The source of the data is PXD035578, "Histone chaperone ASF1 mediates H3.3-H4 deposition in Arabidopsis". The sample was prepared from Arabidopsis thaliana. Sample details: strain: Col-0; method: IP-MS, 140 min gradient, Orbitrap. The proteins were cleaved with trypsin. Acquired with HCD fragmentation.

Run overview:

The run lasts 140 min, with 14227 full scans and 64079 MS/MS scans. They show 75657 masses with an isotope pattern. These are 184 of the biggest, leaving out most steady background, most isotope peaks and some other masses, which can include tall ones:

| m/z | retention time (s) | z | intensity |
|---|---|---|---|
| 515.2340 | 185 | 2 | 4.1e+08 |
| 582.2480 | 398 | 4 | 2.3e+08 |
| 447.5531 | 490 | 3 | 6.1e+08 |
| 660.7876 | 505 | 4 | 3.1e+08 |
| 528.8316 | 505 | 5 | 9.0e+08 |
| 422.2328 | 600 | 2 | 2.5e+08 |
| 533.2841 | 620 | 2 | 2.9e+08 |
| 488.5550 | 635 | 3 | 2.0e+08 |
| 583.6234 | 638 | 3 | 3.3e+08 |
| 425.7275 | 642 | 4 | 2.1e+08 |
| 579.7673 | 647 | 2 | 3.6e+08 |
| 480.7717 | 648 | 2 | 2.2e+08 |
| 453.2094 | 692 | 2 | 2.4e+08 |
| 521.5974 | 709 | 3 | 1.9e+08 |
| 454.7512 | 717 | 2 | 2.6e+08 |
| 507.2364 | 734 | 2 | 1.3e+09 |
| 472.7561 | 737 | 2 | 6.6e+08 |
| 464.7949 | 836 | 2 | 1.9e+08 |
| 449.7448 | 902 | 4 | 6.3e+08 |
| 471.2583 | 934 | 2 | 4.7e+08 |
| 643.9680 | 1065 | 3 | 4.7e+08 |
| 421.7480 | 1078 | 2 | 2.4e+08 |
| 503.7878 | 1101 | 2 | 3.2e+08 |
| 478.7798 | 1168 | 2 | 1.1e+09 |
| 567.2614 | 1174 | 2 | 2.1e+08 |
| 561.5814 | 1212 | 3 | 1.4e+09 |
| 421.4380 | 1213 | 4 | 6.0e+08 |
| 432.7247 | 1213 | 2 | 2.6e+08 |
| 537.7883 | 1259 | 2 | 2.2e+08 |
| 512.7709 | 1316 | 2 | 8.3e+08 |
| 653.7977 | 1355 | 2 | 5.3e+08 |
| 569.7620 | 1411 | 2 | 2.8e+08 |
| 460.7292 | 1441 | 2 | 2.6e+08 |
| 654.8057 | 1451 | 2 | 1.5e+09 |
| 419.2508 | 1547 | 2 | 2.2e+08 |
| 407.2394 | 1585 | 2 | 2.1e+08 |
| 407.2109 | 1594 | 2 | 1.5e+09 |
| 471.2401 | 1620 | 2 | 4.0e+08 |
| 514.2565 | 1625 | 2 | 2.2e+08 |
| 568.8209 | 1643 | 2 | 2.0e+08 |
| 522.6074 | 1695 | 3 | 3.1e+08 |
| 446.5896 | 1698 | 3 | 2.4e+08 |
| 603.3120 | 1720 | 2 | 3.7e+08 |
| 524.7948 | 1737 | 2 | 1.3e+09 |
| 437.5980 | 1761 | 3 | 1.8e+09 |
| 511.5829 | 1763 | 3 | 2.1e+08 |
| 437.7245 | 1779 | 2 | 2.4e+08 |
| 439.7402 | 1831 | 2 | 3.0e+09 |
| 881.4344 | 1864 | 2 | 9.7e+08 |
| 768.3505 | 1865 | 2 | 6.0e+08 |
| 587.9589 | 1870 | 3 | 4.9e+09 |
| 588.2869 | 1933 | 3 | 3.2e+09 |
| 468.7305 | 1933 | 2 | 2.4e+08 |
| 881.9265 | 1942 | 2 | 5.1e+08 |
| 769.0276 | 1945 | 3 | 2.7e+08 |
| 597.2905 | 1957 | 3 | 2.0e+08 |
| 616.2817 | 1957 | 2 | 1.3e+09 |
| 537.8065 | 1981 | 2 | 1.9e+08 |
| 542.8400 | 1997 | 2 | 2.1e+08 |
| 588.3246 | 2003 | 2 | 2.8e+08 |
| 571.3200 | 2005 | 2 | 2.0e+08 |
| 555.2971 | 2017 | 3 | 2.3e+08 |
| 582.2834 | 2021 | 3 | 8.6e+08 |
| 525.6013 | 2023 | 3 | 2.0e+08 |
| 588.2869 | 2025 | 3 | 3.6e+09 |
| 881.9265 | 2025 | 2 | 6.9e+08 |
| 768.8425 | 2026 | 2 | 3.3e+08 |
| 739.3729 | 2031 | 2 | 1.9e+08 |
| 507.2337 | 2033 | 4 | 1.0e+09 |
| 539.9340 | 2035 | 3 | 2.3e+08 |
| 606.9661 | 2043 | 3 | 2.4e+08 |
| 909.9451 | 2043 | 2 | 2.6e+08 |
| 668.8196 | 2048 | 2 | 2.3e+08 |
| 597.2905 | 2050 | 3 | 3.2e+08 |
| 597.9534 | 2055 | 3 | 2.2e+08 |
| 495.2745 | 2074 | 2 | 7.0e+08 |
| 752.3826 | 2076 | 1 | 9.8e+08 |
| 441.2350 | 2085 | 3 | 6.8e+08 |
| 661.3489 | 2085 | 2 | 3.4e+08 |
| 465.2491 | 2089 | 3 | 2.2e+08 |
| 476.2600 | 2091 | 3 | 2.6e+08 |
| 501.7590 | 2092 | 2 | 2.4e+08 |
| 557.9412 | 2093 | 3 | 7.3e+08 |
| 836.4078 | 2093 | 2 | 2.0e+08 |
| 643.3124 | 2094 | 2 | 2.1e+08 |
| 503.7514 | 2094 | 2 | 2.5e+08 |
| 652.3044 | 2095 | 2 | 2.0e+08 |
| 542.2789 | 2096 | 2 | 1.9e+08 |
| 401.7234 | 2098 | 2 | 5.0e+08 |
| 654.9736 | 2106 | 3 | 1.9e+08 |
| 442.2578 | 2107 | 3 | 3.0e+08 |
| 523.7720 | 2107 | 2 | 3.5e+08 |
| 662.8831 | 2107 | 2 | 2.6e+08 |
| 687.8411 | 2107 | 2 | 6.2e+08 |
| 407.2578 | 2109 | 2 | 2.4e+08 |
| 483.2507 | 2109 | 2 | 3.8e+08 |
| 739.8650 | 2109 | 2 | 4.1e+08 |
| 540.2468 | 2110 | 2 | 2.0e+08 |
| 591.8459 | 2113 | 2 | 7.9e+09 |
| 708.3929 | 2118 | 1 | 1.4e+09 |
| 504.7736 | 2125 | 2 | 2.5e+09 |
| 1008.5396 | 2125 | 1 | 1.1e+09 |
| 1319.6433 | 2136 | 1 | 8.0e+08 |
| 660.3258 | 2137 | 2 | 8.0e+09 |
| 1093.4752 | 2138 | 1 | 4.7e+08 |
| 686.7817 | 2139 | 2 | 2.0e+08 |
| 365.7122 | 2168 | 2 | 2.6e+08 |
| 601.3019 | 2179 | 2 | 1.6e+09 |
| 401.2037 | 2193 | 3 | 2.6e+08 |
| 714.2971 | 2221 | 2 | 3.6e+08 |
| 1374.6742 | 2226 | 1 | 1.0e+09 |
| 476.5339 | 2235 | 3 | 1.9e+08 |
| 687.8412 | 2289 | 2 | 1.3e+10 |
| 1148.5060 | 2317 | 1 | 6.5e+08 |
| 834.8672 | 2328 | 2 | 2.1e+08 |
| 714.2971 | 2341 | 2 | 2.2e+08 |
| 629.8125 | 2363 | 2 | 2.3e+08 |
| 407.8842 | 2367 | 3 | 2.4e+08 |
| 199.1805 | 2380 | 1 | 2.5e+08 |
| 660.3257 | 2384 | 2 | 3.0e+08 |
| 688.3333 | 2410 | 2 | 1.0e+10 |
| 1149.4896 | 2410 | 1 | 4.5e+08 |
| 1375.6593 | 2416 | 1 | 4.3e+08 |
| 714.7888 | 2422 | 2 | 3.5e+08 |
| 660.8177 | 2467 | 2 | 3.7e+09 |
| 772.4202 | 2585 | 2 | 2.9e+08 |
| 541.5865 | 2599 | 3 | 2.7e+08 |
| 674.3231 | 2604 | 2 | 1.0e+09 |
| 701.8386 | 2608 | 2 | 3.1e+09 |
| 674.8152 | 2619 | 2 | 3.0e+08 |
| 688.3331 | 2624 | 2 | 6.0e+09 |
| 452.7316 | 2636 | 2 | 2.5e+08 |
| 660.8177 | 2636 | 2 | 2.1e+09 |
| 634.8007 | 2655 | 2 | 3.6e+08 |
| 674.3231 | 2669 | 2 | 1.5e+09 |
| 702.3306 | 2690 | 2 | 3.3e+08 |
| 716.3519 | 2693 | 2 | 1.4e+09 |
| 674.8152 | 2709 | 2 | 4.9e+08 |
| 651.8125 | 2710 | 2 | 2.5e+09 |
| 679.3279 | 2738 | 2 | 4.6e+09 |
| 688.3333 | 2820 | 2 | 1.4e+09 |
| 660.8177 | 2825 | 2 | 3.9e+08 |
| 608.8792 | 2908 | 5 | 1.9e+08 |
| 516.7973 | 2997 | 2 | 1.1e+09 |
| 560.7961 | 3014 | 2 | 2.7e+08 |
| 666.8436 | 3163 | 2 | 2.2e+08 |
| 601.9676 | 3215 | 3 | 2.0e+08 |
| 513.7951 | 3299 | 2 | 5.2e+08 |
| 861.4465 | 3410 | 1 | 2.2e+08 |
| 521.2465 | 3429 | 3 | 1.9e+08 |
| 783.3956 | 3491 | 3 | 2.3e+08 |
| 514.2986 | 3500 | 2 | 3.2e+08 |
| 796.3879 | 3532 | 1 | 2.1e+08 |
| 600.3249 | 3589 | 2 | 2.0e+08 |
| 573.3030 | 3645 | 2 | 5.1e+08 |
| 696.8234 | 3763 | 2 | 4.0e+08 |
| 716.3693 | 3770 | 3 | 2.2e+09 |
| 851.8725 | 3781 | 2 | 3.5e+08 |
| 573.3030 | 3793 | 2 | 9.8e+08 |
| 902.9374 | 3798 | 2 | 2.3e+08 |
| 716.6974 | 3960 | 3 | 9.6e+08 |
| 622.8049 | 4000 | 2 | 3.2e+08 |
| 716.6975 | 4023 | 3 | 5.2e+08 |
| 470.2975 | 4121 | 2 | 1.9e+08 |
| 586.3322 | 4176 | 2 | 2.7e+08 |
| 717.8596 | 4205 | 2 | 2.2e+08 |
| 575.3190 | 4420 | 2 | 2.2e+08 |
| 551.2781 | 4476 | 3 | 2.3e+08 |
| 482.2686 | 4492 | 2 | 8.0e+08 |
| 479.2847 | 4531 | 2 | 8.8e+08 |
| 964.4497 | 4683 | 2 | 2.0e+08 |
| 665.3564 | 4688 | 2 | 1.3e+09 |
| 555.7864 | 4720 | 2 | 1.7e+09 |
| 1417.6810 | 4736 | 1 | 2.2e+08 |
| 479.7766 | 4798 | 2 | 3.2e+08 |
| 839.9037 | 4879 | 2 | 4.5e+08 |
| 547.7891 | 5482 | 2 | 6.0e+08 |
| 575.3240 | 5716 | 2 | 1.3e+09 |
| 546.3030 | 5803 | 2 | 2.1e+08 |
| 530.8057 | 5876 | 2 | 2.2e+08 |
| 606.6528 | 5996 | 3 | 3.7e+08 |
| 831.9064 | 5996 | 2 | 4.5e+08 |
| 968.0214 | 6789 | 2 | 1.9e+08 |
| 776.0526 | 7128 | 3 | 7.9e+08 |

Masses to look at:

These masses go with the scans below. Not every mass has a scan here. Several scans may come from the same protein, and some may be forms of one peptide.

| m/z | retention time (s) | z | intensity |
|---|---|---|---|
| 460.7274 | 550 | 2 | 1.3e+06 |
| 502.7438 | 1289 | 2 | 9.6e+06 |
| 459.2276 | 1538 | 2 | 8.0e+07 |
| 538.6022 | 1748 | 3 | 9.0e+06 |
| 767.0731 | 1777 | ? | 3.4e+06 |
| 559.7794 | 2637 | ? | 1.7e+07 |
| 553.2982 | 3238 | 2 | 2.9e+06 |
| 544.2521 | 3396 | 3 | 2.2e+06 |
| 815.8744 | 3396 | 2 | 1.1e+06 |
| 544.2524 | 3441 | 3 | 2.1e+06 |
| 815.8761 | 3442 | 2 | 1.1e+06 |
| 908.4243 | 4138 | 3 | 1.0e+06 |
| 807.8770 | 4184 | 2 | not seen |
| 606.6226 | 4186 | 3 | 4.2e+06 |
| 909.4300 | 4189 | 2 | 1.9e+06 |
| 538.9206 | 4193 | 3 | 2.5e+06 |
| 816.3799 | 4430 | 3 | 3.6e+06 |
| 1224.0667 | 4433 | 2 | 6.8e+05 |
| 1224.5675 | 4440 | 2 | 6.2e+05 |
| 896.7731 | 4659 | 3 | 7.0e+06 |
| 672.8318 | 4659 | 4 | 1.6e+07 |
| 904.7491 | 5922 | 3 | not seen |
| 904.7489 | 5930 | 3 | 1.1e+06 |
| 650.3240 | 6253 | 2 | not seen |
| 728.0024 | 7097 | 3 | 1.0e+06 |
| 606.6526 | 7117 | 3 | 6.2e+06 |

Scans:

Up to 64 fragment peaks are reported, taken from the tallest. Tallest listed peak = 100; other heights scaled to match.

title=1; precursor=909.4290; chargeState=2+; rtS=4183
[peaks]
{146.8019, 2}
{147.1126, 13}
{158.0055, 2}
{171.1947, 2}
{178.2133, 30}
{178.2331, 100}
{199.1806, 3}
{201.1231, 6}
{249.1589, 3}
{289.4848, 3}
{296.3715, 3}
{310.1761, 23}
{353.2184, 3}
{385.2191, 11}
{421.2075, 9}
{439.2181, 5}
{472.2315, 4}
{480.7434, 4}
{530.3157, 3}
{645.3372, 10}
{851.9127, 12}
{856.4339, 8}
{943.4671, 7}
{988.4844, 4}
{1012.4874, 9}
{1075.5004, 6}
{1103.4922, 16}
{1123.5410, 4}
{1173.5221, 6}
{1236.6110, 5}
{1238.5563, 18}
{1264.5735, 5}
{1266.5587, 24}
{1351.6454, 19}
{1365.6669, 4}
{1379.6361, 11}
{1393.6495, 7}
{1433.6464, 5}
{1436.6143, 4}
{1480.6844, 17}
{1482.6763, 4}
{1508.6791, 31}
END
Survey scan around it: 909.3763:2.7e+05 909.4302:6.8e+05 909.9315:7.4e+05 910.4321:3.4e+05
Peptide candidates:
1. DLRPYPNSC[Carbamidomethyl]YLEYK - 99%
From: Ribosome biogenesis protein BOP1 homolog (BOP1, F4IH25)
Peak assignments: 147.1126 y1 +K | 310.1761 y2 +Y | 439.2181 y3 +E | 1173.5221 y9 | 1433.6464 y11 +PY | 851.9127 y13^2 +LR | 385.2191 b3 +DLR | 645.3372 b5 +PY | 856.4339 b7 +PN | 943.4671 b8 +S | 472.2315 b8^2 | 1103.4922 b9 +C[Carbamidomethyl] | 1266.5587 b10 +Y | 1379.6361 b11 +L | 1508.6791 b12 +E | 421.2075 y3-H2O | 201.1231 a2 | 1075.5004 a9 | 1238.5563 a10 | 1351.6454 a11 | 1480.6844 a12

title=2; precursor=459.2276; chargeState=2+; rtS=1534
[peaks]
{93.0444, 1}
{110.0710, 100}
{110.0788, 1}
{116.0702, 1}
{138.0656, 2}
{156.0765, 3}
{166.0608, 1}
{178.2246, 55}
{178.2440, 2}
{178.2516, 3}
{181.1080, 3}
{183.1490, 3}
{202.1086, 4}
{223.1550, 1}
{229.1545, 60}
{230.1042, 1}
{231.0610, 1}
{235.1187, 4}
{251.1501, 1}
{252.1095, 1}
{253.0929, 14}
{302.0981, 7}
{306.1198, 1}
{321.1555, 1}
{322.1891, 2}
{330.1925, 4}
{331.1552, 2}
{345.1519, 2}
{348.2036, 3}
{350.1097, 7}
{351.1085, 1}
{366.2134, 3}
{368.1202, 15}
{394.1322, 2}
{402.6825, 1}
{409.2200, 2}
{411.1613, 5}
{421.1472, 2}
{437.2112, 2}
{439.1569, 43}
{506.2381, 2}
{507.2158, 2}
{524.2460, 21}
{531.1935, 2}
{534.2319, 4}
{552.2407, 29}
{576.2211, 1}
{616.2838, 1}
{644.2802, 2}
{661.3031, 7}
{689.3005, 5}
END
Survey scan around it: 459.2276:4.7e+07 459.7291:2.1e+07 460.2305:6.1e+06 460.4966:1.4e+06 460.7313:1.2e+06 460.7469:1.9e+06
Peptide candidates:
1. HDDAIHPL - 95%
From: Ribosome biogenesis protein BOP1 homolog (BOP1, F4IH25)
Peak assignments: 229.1545 y2 +PL | 366.2134 y3 +H | 253.0929 b2 +HD | 368.1202 b3 +D | 439.1569 b4 +A | 552.2407 b5 +I | 689.3005 b6 +H | 345.1519 b6^2 | 348.2036 y3-H2O | 350.1097 b3-H2O | 421.1472 b4-H2O | 534.2319 b5-H2O | 411.1613 a4 | 524.2460 a5 | 661.3031 a6 | 223.1550 int. IH-CO | 231.0610 int. DD | 235.1187 int. HP | 251.1501 int. IH | 302.0981 int. DDA | 322.1891 int. AIH | 437.2112 int. DAIH | 110.0710 immonium H

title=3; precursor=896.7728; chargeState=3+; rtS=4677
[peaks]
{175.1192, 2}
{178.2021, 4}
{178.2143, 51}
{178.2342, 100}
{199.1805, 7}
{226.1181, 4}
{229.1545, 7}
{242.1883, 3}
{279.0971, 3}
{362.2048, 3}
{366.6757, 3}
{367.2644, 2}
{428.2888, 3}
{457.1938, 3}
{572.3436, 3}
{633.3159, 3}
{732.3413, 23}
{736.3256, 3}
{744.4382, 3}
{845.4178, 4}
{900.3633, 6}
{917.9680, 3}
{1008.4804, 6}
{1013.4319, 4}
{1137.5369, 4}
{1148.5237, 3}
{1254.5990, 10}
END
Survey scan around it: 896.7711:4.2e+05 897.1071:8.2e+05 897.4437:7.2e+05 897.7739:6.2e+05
Peptide candidates:
1. LKLPGHDESYNPSLEYIPTEEEK - 90%
From: Ribosome biogenesis protein BOP1 homolog (BOP1, F4IH25)
Peak assignments: 732.3413 y6 | 366.6757 y6^2 | 845.4178 y7 +I | 1008.4804 y8 +Y | 1137.5369 y9 +E | 242.1883 b2 +LK | 1254.5990 b11 | 1013.4319 y17-NH3^2 | 457.1938 int. PTEE

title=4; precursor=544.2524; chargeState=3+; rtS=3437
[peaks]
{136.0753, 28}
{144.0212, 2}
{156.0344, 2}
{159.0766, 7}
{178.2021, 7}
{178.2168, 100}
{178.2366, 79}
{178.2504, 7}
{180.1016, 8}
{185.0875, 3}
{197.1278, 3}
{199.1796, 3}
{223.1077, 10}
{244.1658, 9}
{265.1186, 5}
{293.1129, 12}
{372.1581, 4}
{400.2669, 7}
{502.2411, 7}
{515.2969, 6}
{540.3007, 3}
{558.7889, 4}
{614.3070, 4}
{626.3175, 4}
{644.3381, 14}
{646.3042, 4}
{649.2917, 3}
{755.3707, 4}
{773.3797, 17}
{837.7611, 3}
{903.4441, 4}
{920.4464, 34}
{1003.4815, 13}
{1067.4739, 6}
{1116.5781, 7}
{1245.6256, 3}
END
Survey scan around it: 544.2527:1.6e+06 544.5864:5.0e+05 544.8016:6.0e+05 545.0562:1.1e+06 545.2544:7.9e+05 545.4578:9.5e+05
Peptide candidates:
1. ASYELM[Oxidation]FEEDRPK - 99%
From: Ribosome biogenesis protein BOP1 homolog (BOP1, F4IH25)
Peak assignments: 244.1658 y2 +PK | 400.2669 y3 +R | 515.2969 y4 +D | 644.3381 y5 +E | 773.3797 y6 +E | 920.4464 y7 +F | 1067.4739 y8 +M[Oxidation] | 159.0766 b2 +AS | 755.3707 y6-H2O | 1003.4815 y8-CH4SO | 646.3042 y10-H2O^2 | 136.0753 immonium Y

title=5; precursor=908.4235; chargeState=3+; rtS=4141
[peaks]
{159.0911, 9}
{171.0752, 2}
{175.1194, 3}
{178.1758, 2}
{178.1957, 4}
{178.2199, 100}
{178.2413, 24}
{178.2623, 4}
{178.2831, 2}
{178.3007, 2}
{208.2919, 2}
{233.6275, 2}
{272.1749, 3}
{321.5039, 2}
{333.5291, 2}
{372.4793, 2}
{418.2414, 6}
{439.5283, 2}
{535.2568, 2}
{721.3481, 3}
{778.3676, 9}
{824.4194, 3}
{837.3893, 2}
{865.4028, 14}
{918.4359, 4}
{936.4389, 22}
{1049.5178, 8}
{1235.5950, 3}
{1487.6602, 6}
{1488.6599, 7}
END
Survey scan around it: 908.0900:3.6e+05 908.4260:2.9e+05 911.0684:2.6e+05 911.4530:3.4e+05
Peptide candidates:
1. GHTGAVTSISTDSSGEWIASGSTDGSVR via the M+1 peak - 90%
From: Ribosome biogenesis protein BOP1 homolog (BOP1, F4IH25)
Peak assignments: 175.1194 y1 +R | 418.2414 y4 +GSV | 721.3481 y7 +STD | 778.3676 y8 +G | 865.4028 y9 +S | 936.4389 y10 +A | 1049.5178 y11 +I | 1235.5950 y12 +W | 824.4194 b9 | 1487.6602 b16 | 918.4359 y10-H2O | 159.0911 immonium W | 1488.6599 b16+i

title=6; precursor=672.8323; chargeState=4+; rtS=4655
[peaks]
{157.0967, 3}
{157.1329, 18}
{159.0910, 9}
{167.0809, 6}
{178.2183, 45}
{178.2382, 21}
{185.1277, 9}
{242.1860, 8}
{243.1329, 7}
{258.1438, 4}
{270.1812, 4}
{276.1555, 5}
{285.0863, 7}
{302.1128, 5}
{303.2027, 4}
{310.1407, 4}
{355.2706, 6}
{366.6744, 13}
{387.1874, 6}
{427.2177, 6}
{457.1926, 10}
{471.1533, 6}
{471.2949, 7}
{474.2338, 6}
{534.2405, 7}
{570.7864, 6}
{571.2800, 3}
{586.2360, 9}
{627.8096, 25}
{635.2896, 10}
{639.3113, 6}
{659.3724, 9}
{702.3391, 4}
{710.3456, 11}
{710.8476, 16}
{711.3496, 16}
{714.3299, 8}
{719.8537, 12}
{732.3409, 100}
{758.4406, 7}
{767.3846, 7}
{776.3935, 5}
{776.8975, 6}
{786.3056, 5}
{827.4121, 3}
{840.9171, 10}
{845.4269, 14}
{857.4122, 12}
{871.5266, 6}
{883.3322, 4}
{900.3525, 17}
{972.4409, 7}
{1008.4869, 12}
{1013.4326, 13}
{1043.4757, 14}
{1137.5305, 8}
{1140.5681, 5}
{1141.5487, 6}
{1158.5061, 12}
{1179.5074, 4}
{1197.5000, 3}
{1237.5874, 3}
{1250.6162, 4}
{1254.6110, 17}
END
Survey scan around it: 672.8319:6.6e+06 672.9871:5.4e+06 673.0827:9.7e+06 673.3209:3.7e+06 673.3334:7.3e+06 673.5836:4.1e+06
Same neutral mass as scan 3, in a different charge state and at about the same time. Shared peaks include scan 3's b2, b11, y6, y6^2, y7, y8 and y9.
Peptide candidates:
1. LKLPGHDESYNPSLEYIPTEEEK - 99%
From: Ribosome biogenesis protein BOP1 homolog (BOP1, F4IH25)
Peak assignments: 276.1555 y2 +EK | 534.2405 y4 +EE | 635.2896 y5 +T | 732.3409 y6 +P | 366.6744 y6^2 | 845.4269 y7 +I | 1008.4869 y8 +Y | 1137.5305 y9 +E | 1250.6162 y10 +L | 242.1860 b2 +LK | 355.2706 b3 +L | 1140.5681 b10 | 570.7864 b10^2 | 1254.6110 b11 +N | 627.8096 b11^2 | 719.8537 b13^2 +PS | 776.3935 b14^2 +L | 840.9171 b15^2 +E | 258.1438 y2-H2O | 387.1874 y3-H2O | 714.3299 y6-H2O | 827.4121 y7-H2O | 1237.5874 b11-NH3 | 710.8476 b13-H2O^2 | 767.3846 b14-H2O^2 | 243.1329 int. LE | 427.2177 int. PSLE | 457.1926 int. PTEE | 586.2360 int. PTEEE | 711.3496 b13-H2O^2+i | 776.8975 b14^2+i

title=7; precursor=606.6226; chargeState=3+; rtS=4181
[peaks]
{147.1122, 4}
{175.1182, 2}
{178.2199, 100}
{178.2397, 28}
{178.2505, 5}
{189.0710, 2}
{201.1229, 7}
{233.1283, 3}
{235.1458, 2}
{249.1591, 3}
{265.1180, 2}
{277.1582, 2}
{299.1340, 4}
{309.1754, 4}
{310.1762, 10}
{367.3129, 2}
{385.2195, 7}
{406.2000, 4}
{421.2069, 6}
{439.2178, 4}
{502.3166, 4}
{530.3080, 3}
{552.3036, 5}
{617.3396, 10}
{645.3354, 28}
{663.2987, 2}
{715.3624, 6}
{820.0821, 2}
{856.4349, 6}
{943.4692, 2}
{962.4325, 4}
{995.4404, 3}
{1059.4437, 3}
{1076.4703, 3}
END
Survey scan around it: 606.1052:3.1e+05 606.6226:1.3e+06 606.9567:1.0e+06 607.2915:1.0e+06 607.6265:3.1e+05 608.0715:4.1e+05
The same neutral mass as scan 1, at another charge and at about the same time. Recurring here: that scan's b3, b5, b7, b8, y1, y2 and y3.
Peptide candidates:
1. DLRPYPNSC[Carbamidomethyl]YLEYK - 99%
From: Ribosome biogenesis protein BOP1 homolog (BOP1, F4IH25)
Peak assignments: 147.1122 y1 +K | 310.1762 y2 +Y | 439.2178 y3 +E | 552.3036 y4 +L | 715.3624 y5 +Y | 962.4325 y7 +SC[Carbamidomethyl] | 1076.4703 y8 +N | 385.2195 b3 +DLR | 645.3354 b5 +PY | 856.4349 b7 +PN | 943.4692 b8 +S | 421.2069 y3-H2O | 1059.4437 y8-NH3 | 233.1283 b4-NH3^2 | 201.1229 a2 | 617.3396 a5 | 299.1340 int. PNS | 406.2000 int. YLE | 530.3080 int. LRPY

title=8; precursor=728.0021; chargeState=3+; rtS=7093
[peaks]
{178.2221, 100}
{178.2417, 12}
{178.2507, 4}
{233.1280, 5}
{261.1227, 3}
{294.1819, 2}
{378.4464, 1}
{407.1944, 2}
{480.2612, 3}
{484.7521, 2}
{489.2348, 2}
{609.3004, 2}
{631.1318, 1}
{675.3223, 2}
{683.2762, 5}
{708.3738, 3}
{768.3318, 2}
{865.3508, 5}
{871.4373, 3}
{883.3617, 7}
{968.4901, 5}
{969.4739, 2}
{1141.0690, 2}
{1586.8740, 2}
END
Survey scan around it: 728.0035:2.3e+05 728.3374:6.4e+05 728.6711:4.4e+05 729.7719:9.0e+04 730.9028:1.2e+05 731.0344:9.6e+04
Peptide candidates:
1. EAPHADFDPYAPYVEWFK - 90%
From: Ribosome biogenesis protein BOP1 homolog (BOP1, F4IH25)
Peak assignments: 294.1819 y2 +FK | 480.2612 y3 +W | 609.3004 y4 +E | 708.3738 y5 +V | 871.4373 y6 +Y | 968.4901 y7 +P | 484.7521 y7^2 | 768.3318 b7 | 883.3617 b8 +D | 865.3508 b8-H2O

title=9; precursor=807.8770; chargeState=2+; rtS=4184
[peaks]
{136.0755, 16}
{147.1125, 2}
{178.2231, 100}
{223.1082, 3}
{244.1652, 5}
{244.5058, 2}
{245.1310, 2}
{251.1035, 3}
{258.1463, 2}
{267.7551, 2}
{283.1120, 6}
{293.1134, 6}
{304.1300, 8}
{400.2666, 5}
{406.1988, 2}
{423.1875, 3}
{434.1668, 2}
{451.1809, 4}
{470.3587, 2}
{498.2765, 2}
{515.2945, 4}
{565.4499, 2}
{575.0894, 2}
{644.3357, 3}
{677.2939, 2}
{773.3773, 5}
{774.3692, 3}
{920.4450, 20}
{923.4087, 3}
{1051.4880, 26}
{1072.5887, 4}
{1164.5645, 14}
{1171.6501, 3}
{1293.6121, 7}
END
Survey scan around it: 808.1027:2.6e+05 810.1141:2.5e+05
Compared with scan 4, this peptide measures about 16.00 Da lighter. Shared peaks include scan 4's y2, y3, y4, y5, y6 and y7. Shifted by that mass: scan 4's y8 to 1051.4880.
Peptide candidates:
1. ASYELMFEEDRPK - 99%
From: Ribosome biogenesis protein BOP1 homolog (BOP1, F4IH25)
Peak assignments: 147.1125 y1 +K | 244.1652 y2 +P | 400.2666 y3 +R | 515.2945 y4 +D | 644.3357 y5 +E | 773.3773 y6 +E | 920.4450 y7 +F | 1051.4880 y8 +M | 1164.5645 y9 +L | 1293.6121 y10 +E | 451.1809 b4 | 304.1300 b3-H2O | 677.2939 b6-H2O | 423.1875 a4 | 223.1082 int. SY-CO | 245.1310 int. LM | 251.1035 int. SY | 293.1134 int. YE | 406.1988 int. YEL | 136.0755 immonium Y

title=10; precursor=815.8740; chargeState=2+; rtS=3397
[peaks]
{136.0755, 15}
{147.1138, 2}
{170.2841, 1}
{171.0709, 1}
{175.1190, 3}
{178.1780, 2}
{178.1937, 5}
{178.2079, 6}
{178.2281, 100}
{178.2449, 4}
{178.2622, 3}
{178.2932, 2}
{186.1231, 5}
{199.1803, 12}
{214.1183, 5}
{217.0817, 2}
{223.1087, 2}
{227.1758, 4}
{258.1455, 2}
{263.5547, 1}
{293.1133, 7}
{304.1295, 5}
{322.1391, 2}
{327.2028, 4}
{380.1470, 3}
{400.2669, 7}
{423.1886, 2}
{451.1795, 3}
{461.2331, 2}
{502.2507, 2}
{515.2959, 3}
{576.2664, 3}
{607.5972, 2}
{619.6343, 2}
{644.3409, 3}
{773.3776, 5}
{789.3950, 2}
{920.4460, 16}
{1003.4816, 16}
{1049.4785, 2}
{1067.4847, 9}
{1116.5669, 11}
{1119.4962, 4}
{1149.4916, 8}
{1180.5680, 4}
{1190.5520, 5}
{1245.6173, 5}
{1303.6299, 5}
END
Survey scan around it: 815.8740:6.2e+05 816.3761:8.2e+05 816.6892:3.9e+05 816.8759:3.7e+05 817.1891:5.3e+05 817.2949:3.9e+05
The same neutral mass as scan 4, in a different charge state. Recurring here: that scan's y3, y4, y5, y6, y7 and y8.
Peptide candidates:
1. ASYELM[Oxidation]FEEDRPK - 99%
From: Ribosome biogenesis protein BOP1 homolog (BOP1, F4IH25)
Peak assignments: 147.1138 y1 +K | 400.2669 y3 +RP | 515.2959 y4 +D | 644.3409 y5 +E | 773.3776 y6 +E | 920.4460 y7 +F | 1067.4847 y8 +M[Oxidation] | 1180.5680 y9 +L | 322.1391 b3 +ASY | 451.1795 b4 +E | 1003.4816 y8-CH4SO | 1049.4785 y8-H2O | 1116.5669 y9-CH4SO | 1245.6173 y10-CH4SO | 304.1295 b3-H2O | 423.1886 a4 | 380.1470 int. SYE | 136.0755 immonium Y

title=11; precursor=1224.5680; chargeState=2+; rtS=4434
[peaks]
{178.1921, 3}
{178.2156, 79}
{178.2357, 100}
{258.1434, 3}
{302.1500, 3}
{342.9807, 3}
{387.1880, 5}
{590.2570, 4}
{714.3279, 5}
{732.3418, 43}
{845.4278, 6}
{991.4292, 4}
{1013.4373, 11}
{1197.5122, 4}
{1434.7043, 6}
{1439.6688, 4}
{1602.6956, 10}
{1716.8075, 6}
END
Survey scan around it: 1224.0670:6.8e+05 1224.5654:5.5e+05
Peptide candidates:
1. LPGHDESYNPSLEYIPTEEEK via the M+1 peak - 90%
From: Ribosome biogenesis protein BOP1 homolog (BOP1, F4IH25)
Peak assignments: 732.3418 y6 | 845.4278 y7 +I | 1434.7043 y12 | 1013.4373 b9 | 1197.5122 b11 +PS | 1602.6956 b14 +LEY | 258.1434 y2-H2O | 387.1880 y3-H2O | 714.3279 y6-H2O | 590.2570 b11-H2O^2

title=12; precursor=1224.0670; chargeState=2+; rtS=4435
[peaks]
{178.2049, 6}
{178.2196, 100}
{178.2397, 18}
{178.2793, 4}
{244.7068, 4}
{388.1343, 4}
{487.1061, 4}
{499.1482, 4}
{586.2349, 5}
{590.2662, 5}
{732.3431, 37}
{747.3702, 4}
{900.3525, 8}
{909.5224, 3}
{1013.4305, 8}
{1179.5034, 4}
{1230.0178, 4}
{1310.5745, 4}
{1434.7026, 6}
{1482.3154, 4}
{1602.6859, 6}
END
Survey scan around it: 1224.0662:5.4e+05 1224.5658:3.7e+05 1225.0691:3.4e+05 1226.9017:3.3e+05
Peptide candidates:
1. LPGHDESYNPSLEYIPTEEEK - 60%
From: Ribosome biogenesis protein BOP1 homolog (BOP1, F4IH25), if the peptide is right
Peak assignments: 732.3431 y6 | 1434.7026 y12 | 1013.4305 b9 | 1602.6859 b14 | 1179.5034 b11-H2O | 590.2662 b11-H2O^2 | 388.1343 int. EEE | 586.2349 int. PTEEE

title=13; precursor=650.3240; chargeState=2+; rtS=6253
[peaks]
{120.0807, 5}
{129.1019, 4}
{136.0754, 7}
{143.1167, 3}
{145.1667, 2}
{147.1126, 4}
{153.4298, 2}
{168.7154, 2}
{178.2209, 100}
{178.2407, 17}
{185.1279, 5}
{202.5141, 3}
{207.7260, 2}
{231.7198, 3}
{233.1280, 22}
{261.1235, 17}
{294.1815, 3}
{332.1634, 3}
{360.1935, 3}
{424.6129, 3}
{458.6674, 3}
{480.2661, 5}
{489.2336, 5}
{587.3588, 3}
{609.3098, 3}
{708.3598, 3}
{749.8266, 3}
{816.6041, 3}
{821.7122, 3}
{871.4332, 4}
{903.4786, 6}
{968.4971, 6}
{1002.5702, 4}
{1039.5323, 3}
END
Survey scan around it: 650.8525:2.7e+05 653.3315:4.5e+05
Relative to scan 8, the neutral mass is about 882.35 Da lighter. The peaks in common include that scan's y2, y3, y4, y5, y6 and y7.
Peptide candidates:
1. PYAPYVEWFK - 99%
From: Ribosome biogenesis protein BOP1 homolog (BOP1, F4IH25)
Peak assignments: 147.1126 y1 +K | 294.1815 y2 +F | 480.2661 y3 +W | 609.3098 y4 +E | 708.3598 y5 +V | 871.4332 y6 +Y | 968.4971 y7 +P | 1039.5323 y8 +A | 261.1235 b2 +PY | 332.1634 b3 +A | 129.1019 y1-H2O | 233.1280 a2 | 360.1935 int. PYV | 489.2336 int. PYVE | 120.0807 immonium F | 136.0754 immonium Y

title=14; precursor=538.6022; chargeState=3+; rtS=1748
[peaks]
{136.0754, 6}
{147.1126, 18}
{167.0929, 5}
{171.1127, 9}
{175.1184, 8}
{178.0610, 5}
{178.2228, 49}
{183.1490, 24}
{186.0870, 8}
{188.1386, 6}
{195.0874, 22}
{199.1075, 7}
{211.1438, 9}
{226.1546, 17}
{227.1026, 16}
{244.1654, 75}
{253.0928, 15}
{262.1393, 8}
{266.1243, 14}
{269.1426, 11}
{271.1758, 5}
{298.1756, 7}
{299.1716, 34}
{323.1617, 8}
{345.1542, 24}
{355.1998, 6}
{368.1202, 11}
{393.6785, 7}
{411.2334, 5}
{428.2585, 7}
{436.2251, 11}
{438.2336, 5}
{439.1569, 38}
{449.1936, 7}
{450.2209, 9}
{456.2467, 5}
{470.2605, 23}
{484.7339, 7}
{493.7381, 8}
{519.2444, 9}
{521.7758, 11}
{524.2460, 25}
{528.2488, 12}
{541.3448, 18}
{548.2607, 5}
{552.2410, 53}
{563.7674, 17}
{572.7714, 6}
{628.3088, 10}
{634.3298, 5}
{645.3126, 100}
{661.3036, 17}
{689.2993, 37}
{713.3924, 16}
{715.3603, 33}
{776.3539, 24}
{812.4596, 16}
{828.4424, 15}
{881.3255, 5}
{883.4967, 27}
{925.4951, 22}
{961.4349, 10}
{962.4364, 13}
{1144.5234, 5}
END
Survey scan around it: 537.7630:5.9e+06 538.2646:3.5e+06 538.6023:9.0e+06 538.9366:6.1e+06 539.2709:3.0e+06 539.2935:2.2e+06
Compared with scan 2, this peptide measures about 696.34 Da heavier. Shared peaks include scan 2's b2, b3, b4, b5, b6 and b6^2. Moved by the same mass: scan 2's y2 to 925.4951 (y9 here).
Peptide candidates:
1. HDDAIHPLSSAPEPK - 99%
From: Ribosome biogenesis protein BOP1 homolog (BOP1, F4IH25)
Peak assignments: 147.1126 y1 +K | 244.1654 y2 +P | 470.2605 y4 +PE | 715.3603 y7 +SSA | 828.4424 y8 +L | 925.4951 y9 +P | 253.0928 b2 +HD | 368.1202 b3 +D | 439.1569 b4 +A | 552.2410 b5 +I | 689.2993 b6 +H | 345.1542 b6^2 | 393.6785 b7^2 +P | 450.2209 b8^2 +L | 493.7381 b9^2 +S | 572.7714 b11^2 +SA | 226.1546 y2-H2O | 355.1998 y3-H2O | 484.7339 b9-H2O^2 | 528.2488 b10-H2O^2 | 563.7674 b11-H2O^2 | 524.2460 a5 | 661.3036 a6 | 183.1490 int. PL-CO | 199.1075 int. PE-CO | 211.1438 int. PL | 227.1026 int. PE | 298.1756 int. PLS | 456.2467 int. PLSSA

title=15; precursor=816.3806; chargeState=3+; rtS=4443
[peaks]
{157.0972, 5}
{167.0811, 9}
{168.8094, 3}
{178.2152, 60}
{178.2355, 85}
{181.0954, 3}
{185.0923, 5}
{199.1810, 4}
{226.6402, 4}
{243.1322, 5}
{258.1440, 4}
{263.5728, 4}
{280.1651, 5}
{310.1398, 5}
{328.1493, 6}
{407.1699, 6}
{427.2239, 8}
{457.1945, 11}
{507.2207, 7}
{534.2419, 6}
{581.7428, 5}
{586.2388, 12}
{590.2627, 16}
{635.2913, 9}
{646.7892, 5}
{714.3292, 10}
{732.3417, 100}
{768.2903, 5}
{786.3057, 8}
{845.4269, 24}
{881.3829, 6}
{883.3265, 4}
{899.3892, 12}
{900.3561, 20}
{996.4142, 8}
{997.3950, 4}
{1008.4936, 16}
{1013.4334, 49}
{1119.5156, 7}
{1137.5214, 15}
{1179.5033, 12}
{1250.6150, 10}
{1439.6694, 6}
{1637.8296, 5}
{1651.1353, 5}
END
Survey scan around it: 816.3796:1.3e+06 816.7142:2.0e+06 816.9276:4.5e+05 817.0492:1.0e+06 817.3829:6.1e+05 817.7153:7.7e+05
Compared with scan 3, this peptide measures about 241.18 Da lighter. Recurring here: scan 3's y6, y7, y8 and y9. Moved by the same mass: that scan's b11 to 1013.4334 (b9 here).
Peptide candidates:
1. LPGHDESYNPSLEYIPTEEEK - 90%
From: Ribosome biogenesis protein BOP1 homolog (BOP1, F4IH25)
Peak assignments: 534.2419 y4 | 635.2913 y5 +T | 732.3417 y6 +P | 845.4269 y7 +I | 1008.4936 y8 +Y | 1137.5214 y9 +E | 1250.6150 y10 +L | 899.3892 b8 | 1013.4334 b9 +N | 507.2207 b9^2 | 258.1440 y2-H2O | 714.3292 y6-H2O | 1119.5156 y9-H2O | 881.3829 b8-H2O | 996.4142 b9-NH3 | 1179.5033 b11-H2O | 590.2627 b11-H2O^2 | 157.0972 int. PS-CO | 167.0811 int. PS-H2O | 185.0923 int. PS | 243.1322 int. LE | 310.1398 int. PTE-H2O | 328.1493 int. PTE | 407.1699 int. PGHD | 457.1945 int. PTEE | 586.2388 int. PTEEE

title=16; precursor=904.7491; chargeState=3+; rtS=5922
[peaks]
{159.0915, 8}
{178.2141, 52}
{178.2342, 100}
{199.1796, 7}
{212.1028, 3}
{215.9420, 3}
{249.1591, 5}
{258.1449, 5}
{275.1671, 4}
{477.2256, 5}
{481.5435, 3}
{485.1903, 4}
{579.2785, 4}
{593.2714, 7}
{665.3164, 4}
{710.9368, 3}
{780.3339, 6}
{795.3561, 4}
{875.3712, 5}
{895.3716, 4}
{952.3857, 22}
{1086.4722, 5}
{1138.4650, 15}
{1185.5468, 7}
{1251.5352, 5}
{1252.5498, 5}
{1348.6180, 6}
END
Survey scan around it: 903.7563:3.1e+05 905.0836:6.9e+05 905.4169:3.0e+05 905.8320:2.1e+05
Peptide candidates:
1. FDKPEEEPNVYLLWGDDSTSDQK - 99%
From: Ribosome biogenesis protein BOP1 homolog (BOP1, F4IH25)
Peak assignments: 275.1671 y2 +QK | 477.2256 y4 +SD | 665.3164 y6 +ST | 780.3339 y7 +D | 895.3716 y8 +D | 952.3857 y9 +G | 1138.4650 y10 +W | 1251.5352 y11 +L | 875.3712 b7 | 1086.4722 b9 +PN | 1185.5468 b10 +V | 593.2714 b10^2 | 1348.6180 b11 +Y | 258.1449 y2-NH3 | 485.1903 int. PEEE | 159.0915 immonium W

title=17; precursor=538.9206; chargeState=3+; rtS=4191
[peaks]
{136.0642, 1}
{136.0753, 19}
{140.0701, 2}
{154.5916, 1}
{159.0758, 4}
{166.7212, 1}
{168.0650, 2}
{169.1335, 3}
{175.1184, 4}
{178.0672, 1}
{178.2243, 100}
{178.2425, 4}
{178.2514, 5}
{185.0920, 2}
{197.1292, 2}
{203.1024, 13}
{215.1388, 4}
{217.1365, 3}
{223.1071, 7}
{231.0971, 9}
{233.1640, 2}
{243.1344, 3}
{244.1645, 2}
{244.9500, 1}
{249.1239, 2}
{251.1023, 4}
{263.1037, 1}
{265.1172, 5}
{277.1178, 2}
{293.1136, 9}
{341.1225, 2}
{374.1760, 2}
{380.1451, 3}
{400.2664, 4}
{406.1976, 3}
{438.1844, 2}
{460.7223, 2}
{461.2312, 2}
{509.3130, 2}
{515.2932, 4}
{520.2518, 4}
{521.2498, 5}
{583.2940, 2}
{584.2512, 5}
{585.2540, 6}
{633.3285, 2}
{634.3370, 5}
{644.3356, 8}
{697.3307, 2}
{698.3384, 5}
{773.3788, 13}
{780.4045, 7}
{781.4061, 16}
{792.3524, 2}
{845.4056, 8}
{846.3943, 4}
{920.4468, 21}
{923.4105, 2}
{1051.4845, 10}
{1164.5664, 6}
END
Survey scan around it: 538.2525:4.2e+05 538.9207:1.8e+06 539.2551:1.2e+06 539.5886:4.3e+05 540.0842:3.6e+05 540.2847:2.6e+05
Same neutral mass as scan 9, at another charge and at about the same time. The peaks in common include scan 9's y2, y3, y4, y5, y6, y7, y8 and y9.
Peptide candidates:
1. ASYELMFEEDRPK - 99%
From: Ribosome biogenesis protein BOP1 homolog (BOP1, F4IH25)
Peak assignments: 244.1645 y2 +PK | 400.2664 y3 +R | 515.2932 y4 +D | 644.3356 y5 +E | 773.3788 y6 +E | 920.4468 y7 +F | 460.7223 y7^2 | 1051.4845 y8 +M | 1164.5664 y9 +L | 159.0758 b2 +AS | 374.1760 int. ELM | 380.1451 int. SYE | 406.1976 int. YEL | 136.0753 immonium Y

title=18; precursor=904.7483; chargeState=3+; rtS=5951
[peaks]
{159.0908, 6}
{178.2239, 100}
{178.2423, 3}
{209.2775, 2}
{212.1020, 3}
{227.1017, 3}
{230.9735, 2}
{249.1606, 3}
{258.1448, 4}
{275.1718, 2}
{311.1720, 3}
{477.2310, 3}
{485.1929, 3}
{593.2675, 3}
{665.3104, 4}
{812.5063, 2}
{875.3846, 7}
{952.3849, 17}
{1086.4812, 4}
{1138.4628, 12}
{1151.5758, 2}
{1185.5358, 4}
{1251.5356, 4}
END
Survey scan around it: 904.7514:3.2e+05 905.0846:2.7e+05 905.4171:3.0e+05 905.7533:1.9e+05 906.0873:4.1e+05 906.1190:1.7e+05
The same precursor as scan 16 and at about the same time. Shared peaks include scan 16's b10, b10^2, y2, y4, y6, y9, y10 and y11.
Peptide candidates:
1. FDKPEEEPNVYLLWGDDSTSDQK - 90%
From: Ribosome biogenesis protein BOP1 homolog (BOP1, F4IH25)
Peak assignments: 275.1718 y2 +QK | 477.2310 y4 +SD | 665.3104 y6 +ST | 952.3849 y9 +GDD | 1138.4628 y10 +W | 1251.5356 y11 +L | 875.3846 b7 | 1086.4812 b9 +PN | 1185.5358 b10 +V | 593.2675 b10^2 | 258.1448 y2-NH3 | 311.1720 int. PNV | 159.0908 immonium W

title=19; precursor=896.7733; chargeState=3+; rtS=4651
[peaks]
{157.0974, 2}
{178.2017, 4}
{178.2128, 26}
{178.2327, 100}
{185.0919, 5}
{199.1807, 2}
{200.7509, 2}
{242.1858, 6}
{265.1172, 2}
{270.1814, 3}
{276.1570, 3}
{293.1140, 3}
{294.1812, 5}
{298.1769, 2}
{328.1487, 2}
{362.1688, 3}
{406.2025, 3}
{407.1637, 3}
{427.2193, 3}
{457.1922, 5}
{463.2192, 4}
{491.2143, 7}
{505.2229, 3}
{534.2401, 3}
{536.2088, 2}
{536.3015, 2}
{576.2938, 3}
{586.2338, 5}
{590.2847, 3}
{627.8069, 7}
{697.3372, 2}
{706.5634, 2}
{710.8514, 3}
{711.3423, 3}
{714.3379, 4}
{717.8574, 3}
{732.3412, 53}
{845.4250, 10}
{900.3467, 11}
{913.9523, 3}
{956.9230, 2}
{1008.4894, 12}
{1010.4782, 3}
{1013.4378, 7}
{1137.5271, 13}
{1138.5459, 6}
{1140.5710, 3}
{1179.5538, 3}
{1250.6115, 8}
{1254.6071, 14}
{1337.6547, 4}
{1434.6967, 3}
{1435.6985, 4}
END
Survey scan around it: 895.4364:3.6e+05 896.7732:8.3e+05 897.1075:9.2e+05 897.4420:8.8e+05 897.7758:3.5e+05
The same precursor as scan 3 and at about the same time. The peaks in common include that scan's b2, b11, y6, y7, y8 and y9.
Peptide candidates:
1. LKLPGHDESYNPSLEYIPTEEEK - 99%
From: Ribosome biogenesis protein BOP1 homolog (BOP1, F4IH25)
Peak assignments: 276.1570 y2 +EK | 534.2401 y4 +EE | 732.3412 y6 +PT | 845.4250 y7 +I | 1008.4894 y8 +Y | 1137.5271 y9 +E | 1250.6115 y10 +L | 1337.6547 y11 +S | 1434.6967 y12 +P | 717.8574 y12^2 | 242.1858 b2 +LK | 1140.5710 b10 | 1254.6071 b11 +N | 627.8069 b11^2 | 714.3379 y6-H2O | 1013.4378 y17-NH3^2 | 710.8514 b13-H2O^2 | 711.3423 b13-NH3^2 | 298.1769 int. PSL | 328.1487 int. PTE | 427.2193 int. PSLE | 457.1922 int. PTEE | 536.2088 int. PGHDE | 586.2338 int. PTEEE | 590.2847 int. PSLEY | 1435.6985 y12+i

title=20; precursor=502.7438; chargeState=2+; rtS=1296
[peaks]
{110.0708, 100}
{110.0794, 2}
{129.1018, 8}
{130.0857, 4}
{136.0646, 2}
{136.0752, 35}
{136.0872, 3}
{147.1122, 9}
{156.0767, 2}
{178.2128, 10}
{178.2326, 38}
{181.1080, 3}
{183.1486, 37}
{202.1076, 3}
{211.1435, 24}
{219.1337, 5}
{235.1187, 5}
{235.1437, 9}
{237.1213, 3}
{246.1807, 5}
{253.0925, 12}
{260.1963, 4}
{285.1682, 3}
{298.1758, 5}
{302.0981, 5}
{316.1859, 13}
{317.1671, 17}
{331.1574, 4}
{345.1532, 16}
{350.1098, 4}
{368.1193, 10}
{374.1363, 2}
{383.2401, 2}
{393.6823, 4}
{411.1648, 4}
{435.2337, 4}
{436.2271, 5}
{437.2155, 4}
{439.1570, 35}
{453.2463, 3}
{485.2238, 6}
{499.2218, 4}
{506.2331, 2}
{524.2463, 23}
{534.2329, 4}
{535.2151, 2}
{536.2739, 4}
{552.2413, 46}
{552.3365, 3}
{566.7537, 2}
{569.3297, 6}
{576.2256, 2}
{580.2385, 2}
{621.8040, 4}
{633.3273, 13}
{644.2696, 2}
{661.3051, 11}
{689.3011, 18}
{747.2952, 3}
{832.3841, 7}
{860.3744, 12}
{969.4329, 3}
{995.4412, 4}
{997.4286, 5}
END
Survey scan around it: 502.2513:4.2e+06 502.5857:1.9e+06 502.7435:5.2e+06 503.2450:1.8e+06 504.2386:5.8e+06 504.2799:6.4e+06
Relative to scan 2, the neutral mass is about 87.03 Da heavier. Shared peaks include scan 2's b2, b3, b4, b5, b6 and b6^2. Shifted by that mass: scan 2's y2 to 316.1859 (y3 here), y3 to 453.2463 (y4 here).
Peptide candidates:
1. HDDAIHPLS - 99%
From: Ribosome biogenesis protein BOP1 homolog (BOP1, F4IH25)
Peak assignments: 219.1337 y2 +LS | 316.1859 y3 +P | 453.2463 y4 +H | 253.0925 b2 +HD | 368.1193 b3 +D | 439.1570 b4 +A | 552.2413 b5 +I | 689.3011 b6 +H | 345.1532 b6^2 | 393.6823 b7^2 +P | 298.1758 y3-H2O | 435.2337 y4-H2O | 350.1098 b3-H2O | 534.2329 b5-H2O | 411.1648 a4 | 524.2463 a5 | 661.3051 a6 | 183.1486 int. PL-CO | 211.1435 int. PL | 235.1187 int. HP | 302.0981 int. DDA | 437.2155 int. DAIH | 110.0708 immonium H

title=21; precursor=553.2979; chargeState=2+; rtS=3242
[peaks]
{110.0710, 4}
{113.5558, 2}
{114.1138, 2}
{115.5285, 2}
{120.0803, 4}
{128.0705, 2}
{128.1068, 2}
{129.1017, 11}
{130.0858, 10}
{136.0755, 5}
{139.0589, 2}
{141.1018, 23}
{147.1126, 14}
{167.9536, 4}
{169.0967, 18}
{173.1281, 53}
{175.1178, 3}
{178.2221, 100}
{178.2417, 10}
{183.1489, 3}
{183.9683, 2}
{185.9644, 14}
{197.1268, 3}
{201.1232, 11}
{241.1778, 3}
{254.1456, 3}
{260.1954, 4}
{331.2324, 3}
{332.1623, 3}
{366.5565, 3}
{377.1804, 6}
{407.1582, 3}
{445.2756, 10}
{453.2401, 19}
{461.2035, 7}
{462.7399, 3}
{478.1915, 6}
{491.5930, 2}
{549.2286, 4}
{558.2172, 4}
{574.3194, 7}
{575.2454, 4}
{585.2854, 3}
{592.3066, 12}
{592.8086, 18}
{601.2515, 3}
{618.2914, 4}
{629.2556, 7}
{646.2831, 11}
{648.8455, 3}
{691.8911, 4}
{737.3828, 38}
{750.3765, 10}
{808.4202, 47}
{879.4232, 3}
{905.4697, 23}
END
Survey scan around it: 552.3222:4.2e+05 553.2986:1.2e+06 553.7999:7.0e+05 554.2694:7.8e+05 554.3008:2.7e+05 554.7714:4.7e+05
Peptide candidates:
1. SIPAYENALK - 99%
From: Ribosome biogenesis protein BOP1 homolog (BOP1, F4IH25)
Peak assignments: 147.1126 y1 +K | 260.1954 y2 +L | 331.2324 y3 +A | 445.2756 y4 +N | 574.3194 y5 +E | 737.3828 y6 +Y | 808.4202 y7 +A | 905.4697 y8 +P | 453.2401 y8^2 | 201.1232 b2 +SI | 129.1017 y1-H2O | 130.0858 y1-NH3 | 173.1281 a2 | 141.1018 int. PA-CO | 169.0967 int. PA | 332.1623 int. PAY | 407.1582 int. YEN | 461.2035 int. PAYE | 478.1915 int. AYEN | 575.2454 int. PAYEN | 646.2831 int. PAYENA | 136.0755 immonium Y

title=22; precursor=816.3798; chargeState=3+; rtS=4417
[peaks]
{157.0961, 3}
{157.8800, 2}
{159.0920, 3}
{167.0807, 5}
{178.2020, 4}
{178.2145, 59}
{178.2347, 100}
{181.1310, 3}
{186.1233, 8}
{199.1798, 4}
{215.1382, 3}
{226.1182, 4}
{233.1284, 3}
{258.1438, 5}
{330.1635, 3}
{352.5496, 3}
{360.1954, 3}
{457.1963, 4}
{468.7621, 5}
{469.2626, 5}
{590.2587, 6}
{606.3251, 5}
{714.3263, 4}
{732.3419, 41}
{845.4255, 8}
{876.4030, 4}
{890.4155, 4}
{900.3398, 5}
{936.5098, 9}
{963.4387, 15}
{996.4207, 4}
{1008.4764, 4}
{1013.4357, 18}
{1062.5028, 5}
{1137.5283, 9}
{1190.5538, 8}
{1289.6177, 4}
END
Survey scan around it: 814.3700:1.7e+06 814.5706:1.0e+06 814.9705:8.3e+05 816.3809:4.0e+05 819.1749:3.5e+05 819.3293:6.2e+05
Same precursor as scan 15 and at about the same time. Shared peaks include scan 15's b9, y6, y7, y8 and y9.
Peptide candidates:
1. LPGHDESYNPSLEYIPTEEEK - 90%
From: Ribosome biogenesis protein BOP1 homolog (BOP1, F4IH25)
Peak assignments: 732.3419 y6 | 845.4255 y7 +I | 1008.4764 y8 +Y | 1137.5283 y9 +E | 1013.4357 b9 | 258.1438 y2-H2O | 714.3263 y6-H2O | 996.4207 b9-NH3 | 590.2587 b11-H2O^2 | 330.1635 int. SLE | 457.1963 int. PTEE

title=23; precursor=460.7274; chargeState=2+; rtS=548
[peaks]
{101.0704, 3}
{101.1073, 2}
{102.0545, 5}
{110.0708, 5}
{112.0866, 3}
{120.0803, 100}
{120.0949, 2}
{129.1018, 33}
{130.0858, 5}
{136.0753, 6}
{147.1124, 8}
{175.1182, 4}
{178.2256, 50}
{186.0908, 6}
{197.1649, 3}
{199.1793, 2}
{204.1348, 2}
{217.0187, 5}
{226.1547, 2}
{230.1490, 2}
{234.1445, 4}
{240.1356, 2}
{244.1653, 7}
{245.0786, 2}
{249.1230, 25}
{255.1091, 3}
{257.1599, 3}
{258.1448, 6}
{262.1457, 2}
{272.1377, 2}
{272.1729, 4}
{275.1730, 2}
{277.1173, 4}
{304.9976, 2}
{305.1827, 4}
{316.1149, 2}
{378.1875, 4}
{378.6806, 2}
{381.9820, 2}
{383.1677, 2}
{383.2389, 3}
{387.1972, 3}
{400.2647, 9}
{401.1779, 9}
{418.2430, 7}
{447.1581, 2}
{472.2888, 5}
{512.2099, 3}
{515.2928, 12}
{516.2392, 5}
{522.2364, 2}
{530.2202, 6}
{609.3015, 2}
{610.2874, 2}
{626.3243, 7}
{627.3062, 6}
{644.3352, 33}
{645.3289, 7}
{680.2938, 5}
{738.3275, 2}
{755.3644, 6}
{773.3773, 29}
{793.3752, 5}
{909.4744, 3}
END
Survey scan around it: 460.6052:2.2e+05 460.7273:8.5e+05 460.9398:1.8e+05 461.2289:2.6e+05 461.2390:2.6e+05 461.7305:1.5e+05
Against scan 9, the neutral mass is about 694.30 Da lighter. The peaks in common include scan 9's y1, y2, y3, y4, y5 and y6.
Peptide candidates:
1. FEEDRPK - 99%
From: Ribosome biogenesis protein BOP1 homolog (BOP1, F4IH25)
Peak assignments: 147.1124 y1 +K | 244.1653 y2 +P | 400.2647 y3 +R | 515.2928 y4 +D | 644.3352 y5 +E | 773.3773 y6 +E | 277.1173 b2 +FE | 129.1018 y1-H2O | 130.0858 y1-NH3 | 226.1547 y2-H2O | 383.2389 y3-NH3 | 626.3243 y5-H2O | 627.3062 y5-NH3 | 755.3644 y6-H2O | 378.1875 y6-H2O^2 | 378.6806 y6-NH3^2 | 249.1230 a2 | 245.0786 int. ED | 383.1677 int. EDR-H2O | 401.1779 int. EDR | 530.2202 int. EEDR | 101.1073 immonium K | 102.0545 immonium E | 112.0866 immonium R-NH3 | 120.0803 immonium F

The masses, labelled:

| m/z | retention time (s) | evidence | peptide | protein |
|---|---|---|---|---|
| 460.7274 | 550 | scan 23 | FEEDRPK | BOP1 |
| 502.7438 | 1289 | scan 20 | HDDAIHPLS | BOP1 |
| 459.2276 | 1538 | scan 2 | HDDAIHPL | BOP1 |
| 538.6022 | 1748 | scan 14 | HDDAIHPLSSAPEPK | BOP1 |
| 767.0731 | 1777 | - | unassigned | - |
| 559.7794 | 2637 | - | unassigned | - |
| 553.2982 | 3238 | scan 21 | SIPAYENALK | BOP1 |
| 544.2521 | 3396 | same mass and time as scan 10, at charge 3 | ASYELM[Oxidation]FEEDRPK | BOP1 |
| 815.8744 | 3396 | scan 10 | ASYELM[Oxidation]FEEDRPK | BOP1 |
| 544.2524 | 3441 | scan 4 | ASYELM[Oxidation]FEEDRPK | BOP1 |
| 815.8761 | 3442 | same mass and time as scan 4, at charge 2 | ASYELM[Oxidation]FEEDRPK | BOP1 |
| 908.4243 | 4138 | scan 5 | GHTGAVTSISTDSSGEWIASGSTDGSVR via the M+1 peak | BOP1 |
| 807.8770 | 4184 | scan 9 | ASYELMFEEDRPK | BOP1 |
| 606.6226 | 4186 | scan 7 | DLRPYPNSC[Carbamidomethyl]YLEYK | BOP1 |
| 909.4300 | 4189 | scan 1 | DLRPYPNSC[Carbamidomethyl]YLEYK | BOP1 |
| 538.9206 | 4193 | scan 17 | ASYELMFEEDRPK | BOP1 |
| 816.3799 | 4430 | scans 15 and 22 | LPGHDESYNPSLEYIPTEEEK | BOP1 |
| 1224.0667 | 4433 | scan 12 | LPGHDESYNPSLEYIPTEEEK (uncertain) | BOP1, if the peptide is right |
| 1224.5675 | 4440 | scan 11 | LPGHDESYNPSLEYIPTEEEK via the M+1 peak | BOP1 |
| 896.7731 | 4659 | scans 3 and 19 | LKLPGHDESYNPSLEYIPTEEEK | BOP1 |
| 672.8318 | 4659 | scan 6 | LKLPGHDESYNPSLEYIPTEEEK | BOP1 |
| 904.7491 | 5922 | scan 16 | FDKPEEEPNVYLLWGDDSTSDQK | BOP1 |
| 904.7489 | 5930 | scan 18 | FDKPEEEPNVYLLWGDDSTSDQK | BOP1 |
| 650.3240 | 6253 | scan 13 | PYAPYVEWFK | BOP1 |
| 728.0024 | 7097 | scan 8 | EAPHADFDPYAPYVEWFK | BOP1 |
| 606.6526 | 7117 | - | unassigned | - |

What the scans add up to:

- Scans 1, 2, 3, 4, 5, 6, 7, 8, 9, 10, 11, 13, 14, 15, 16, 17, 18, 19, 20, 21, 22 and 23: 13 peptides of Ribosome biogenesis protein BOP1 homolog (BOP1, F4IH25). These scans cover residues 223-255, 282-304, 316-351, 362-371 and 407-448 of its 753 residues. Scan 12 may belong here too.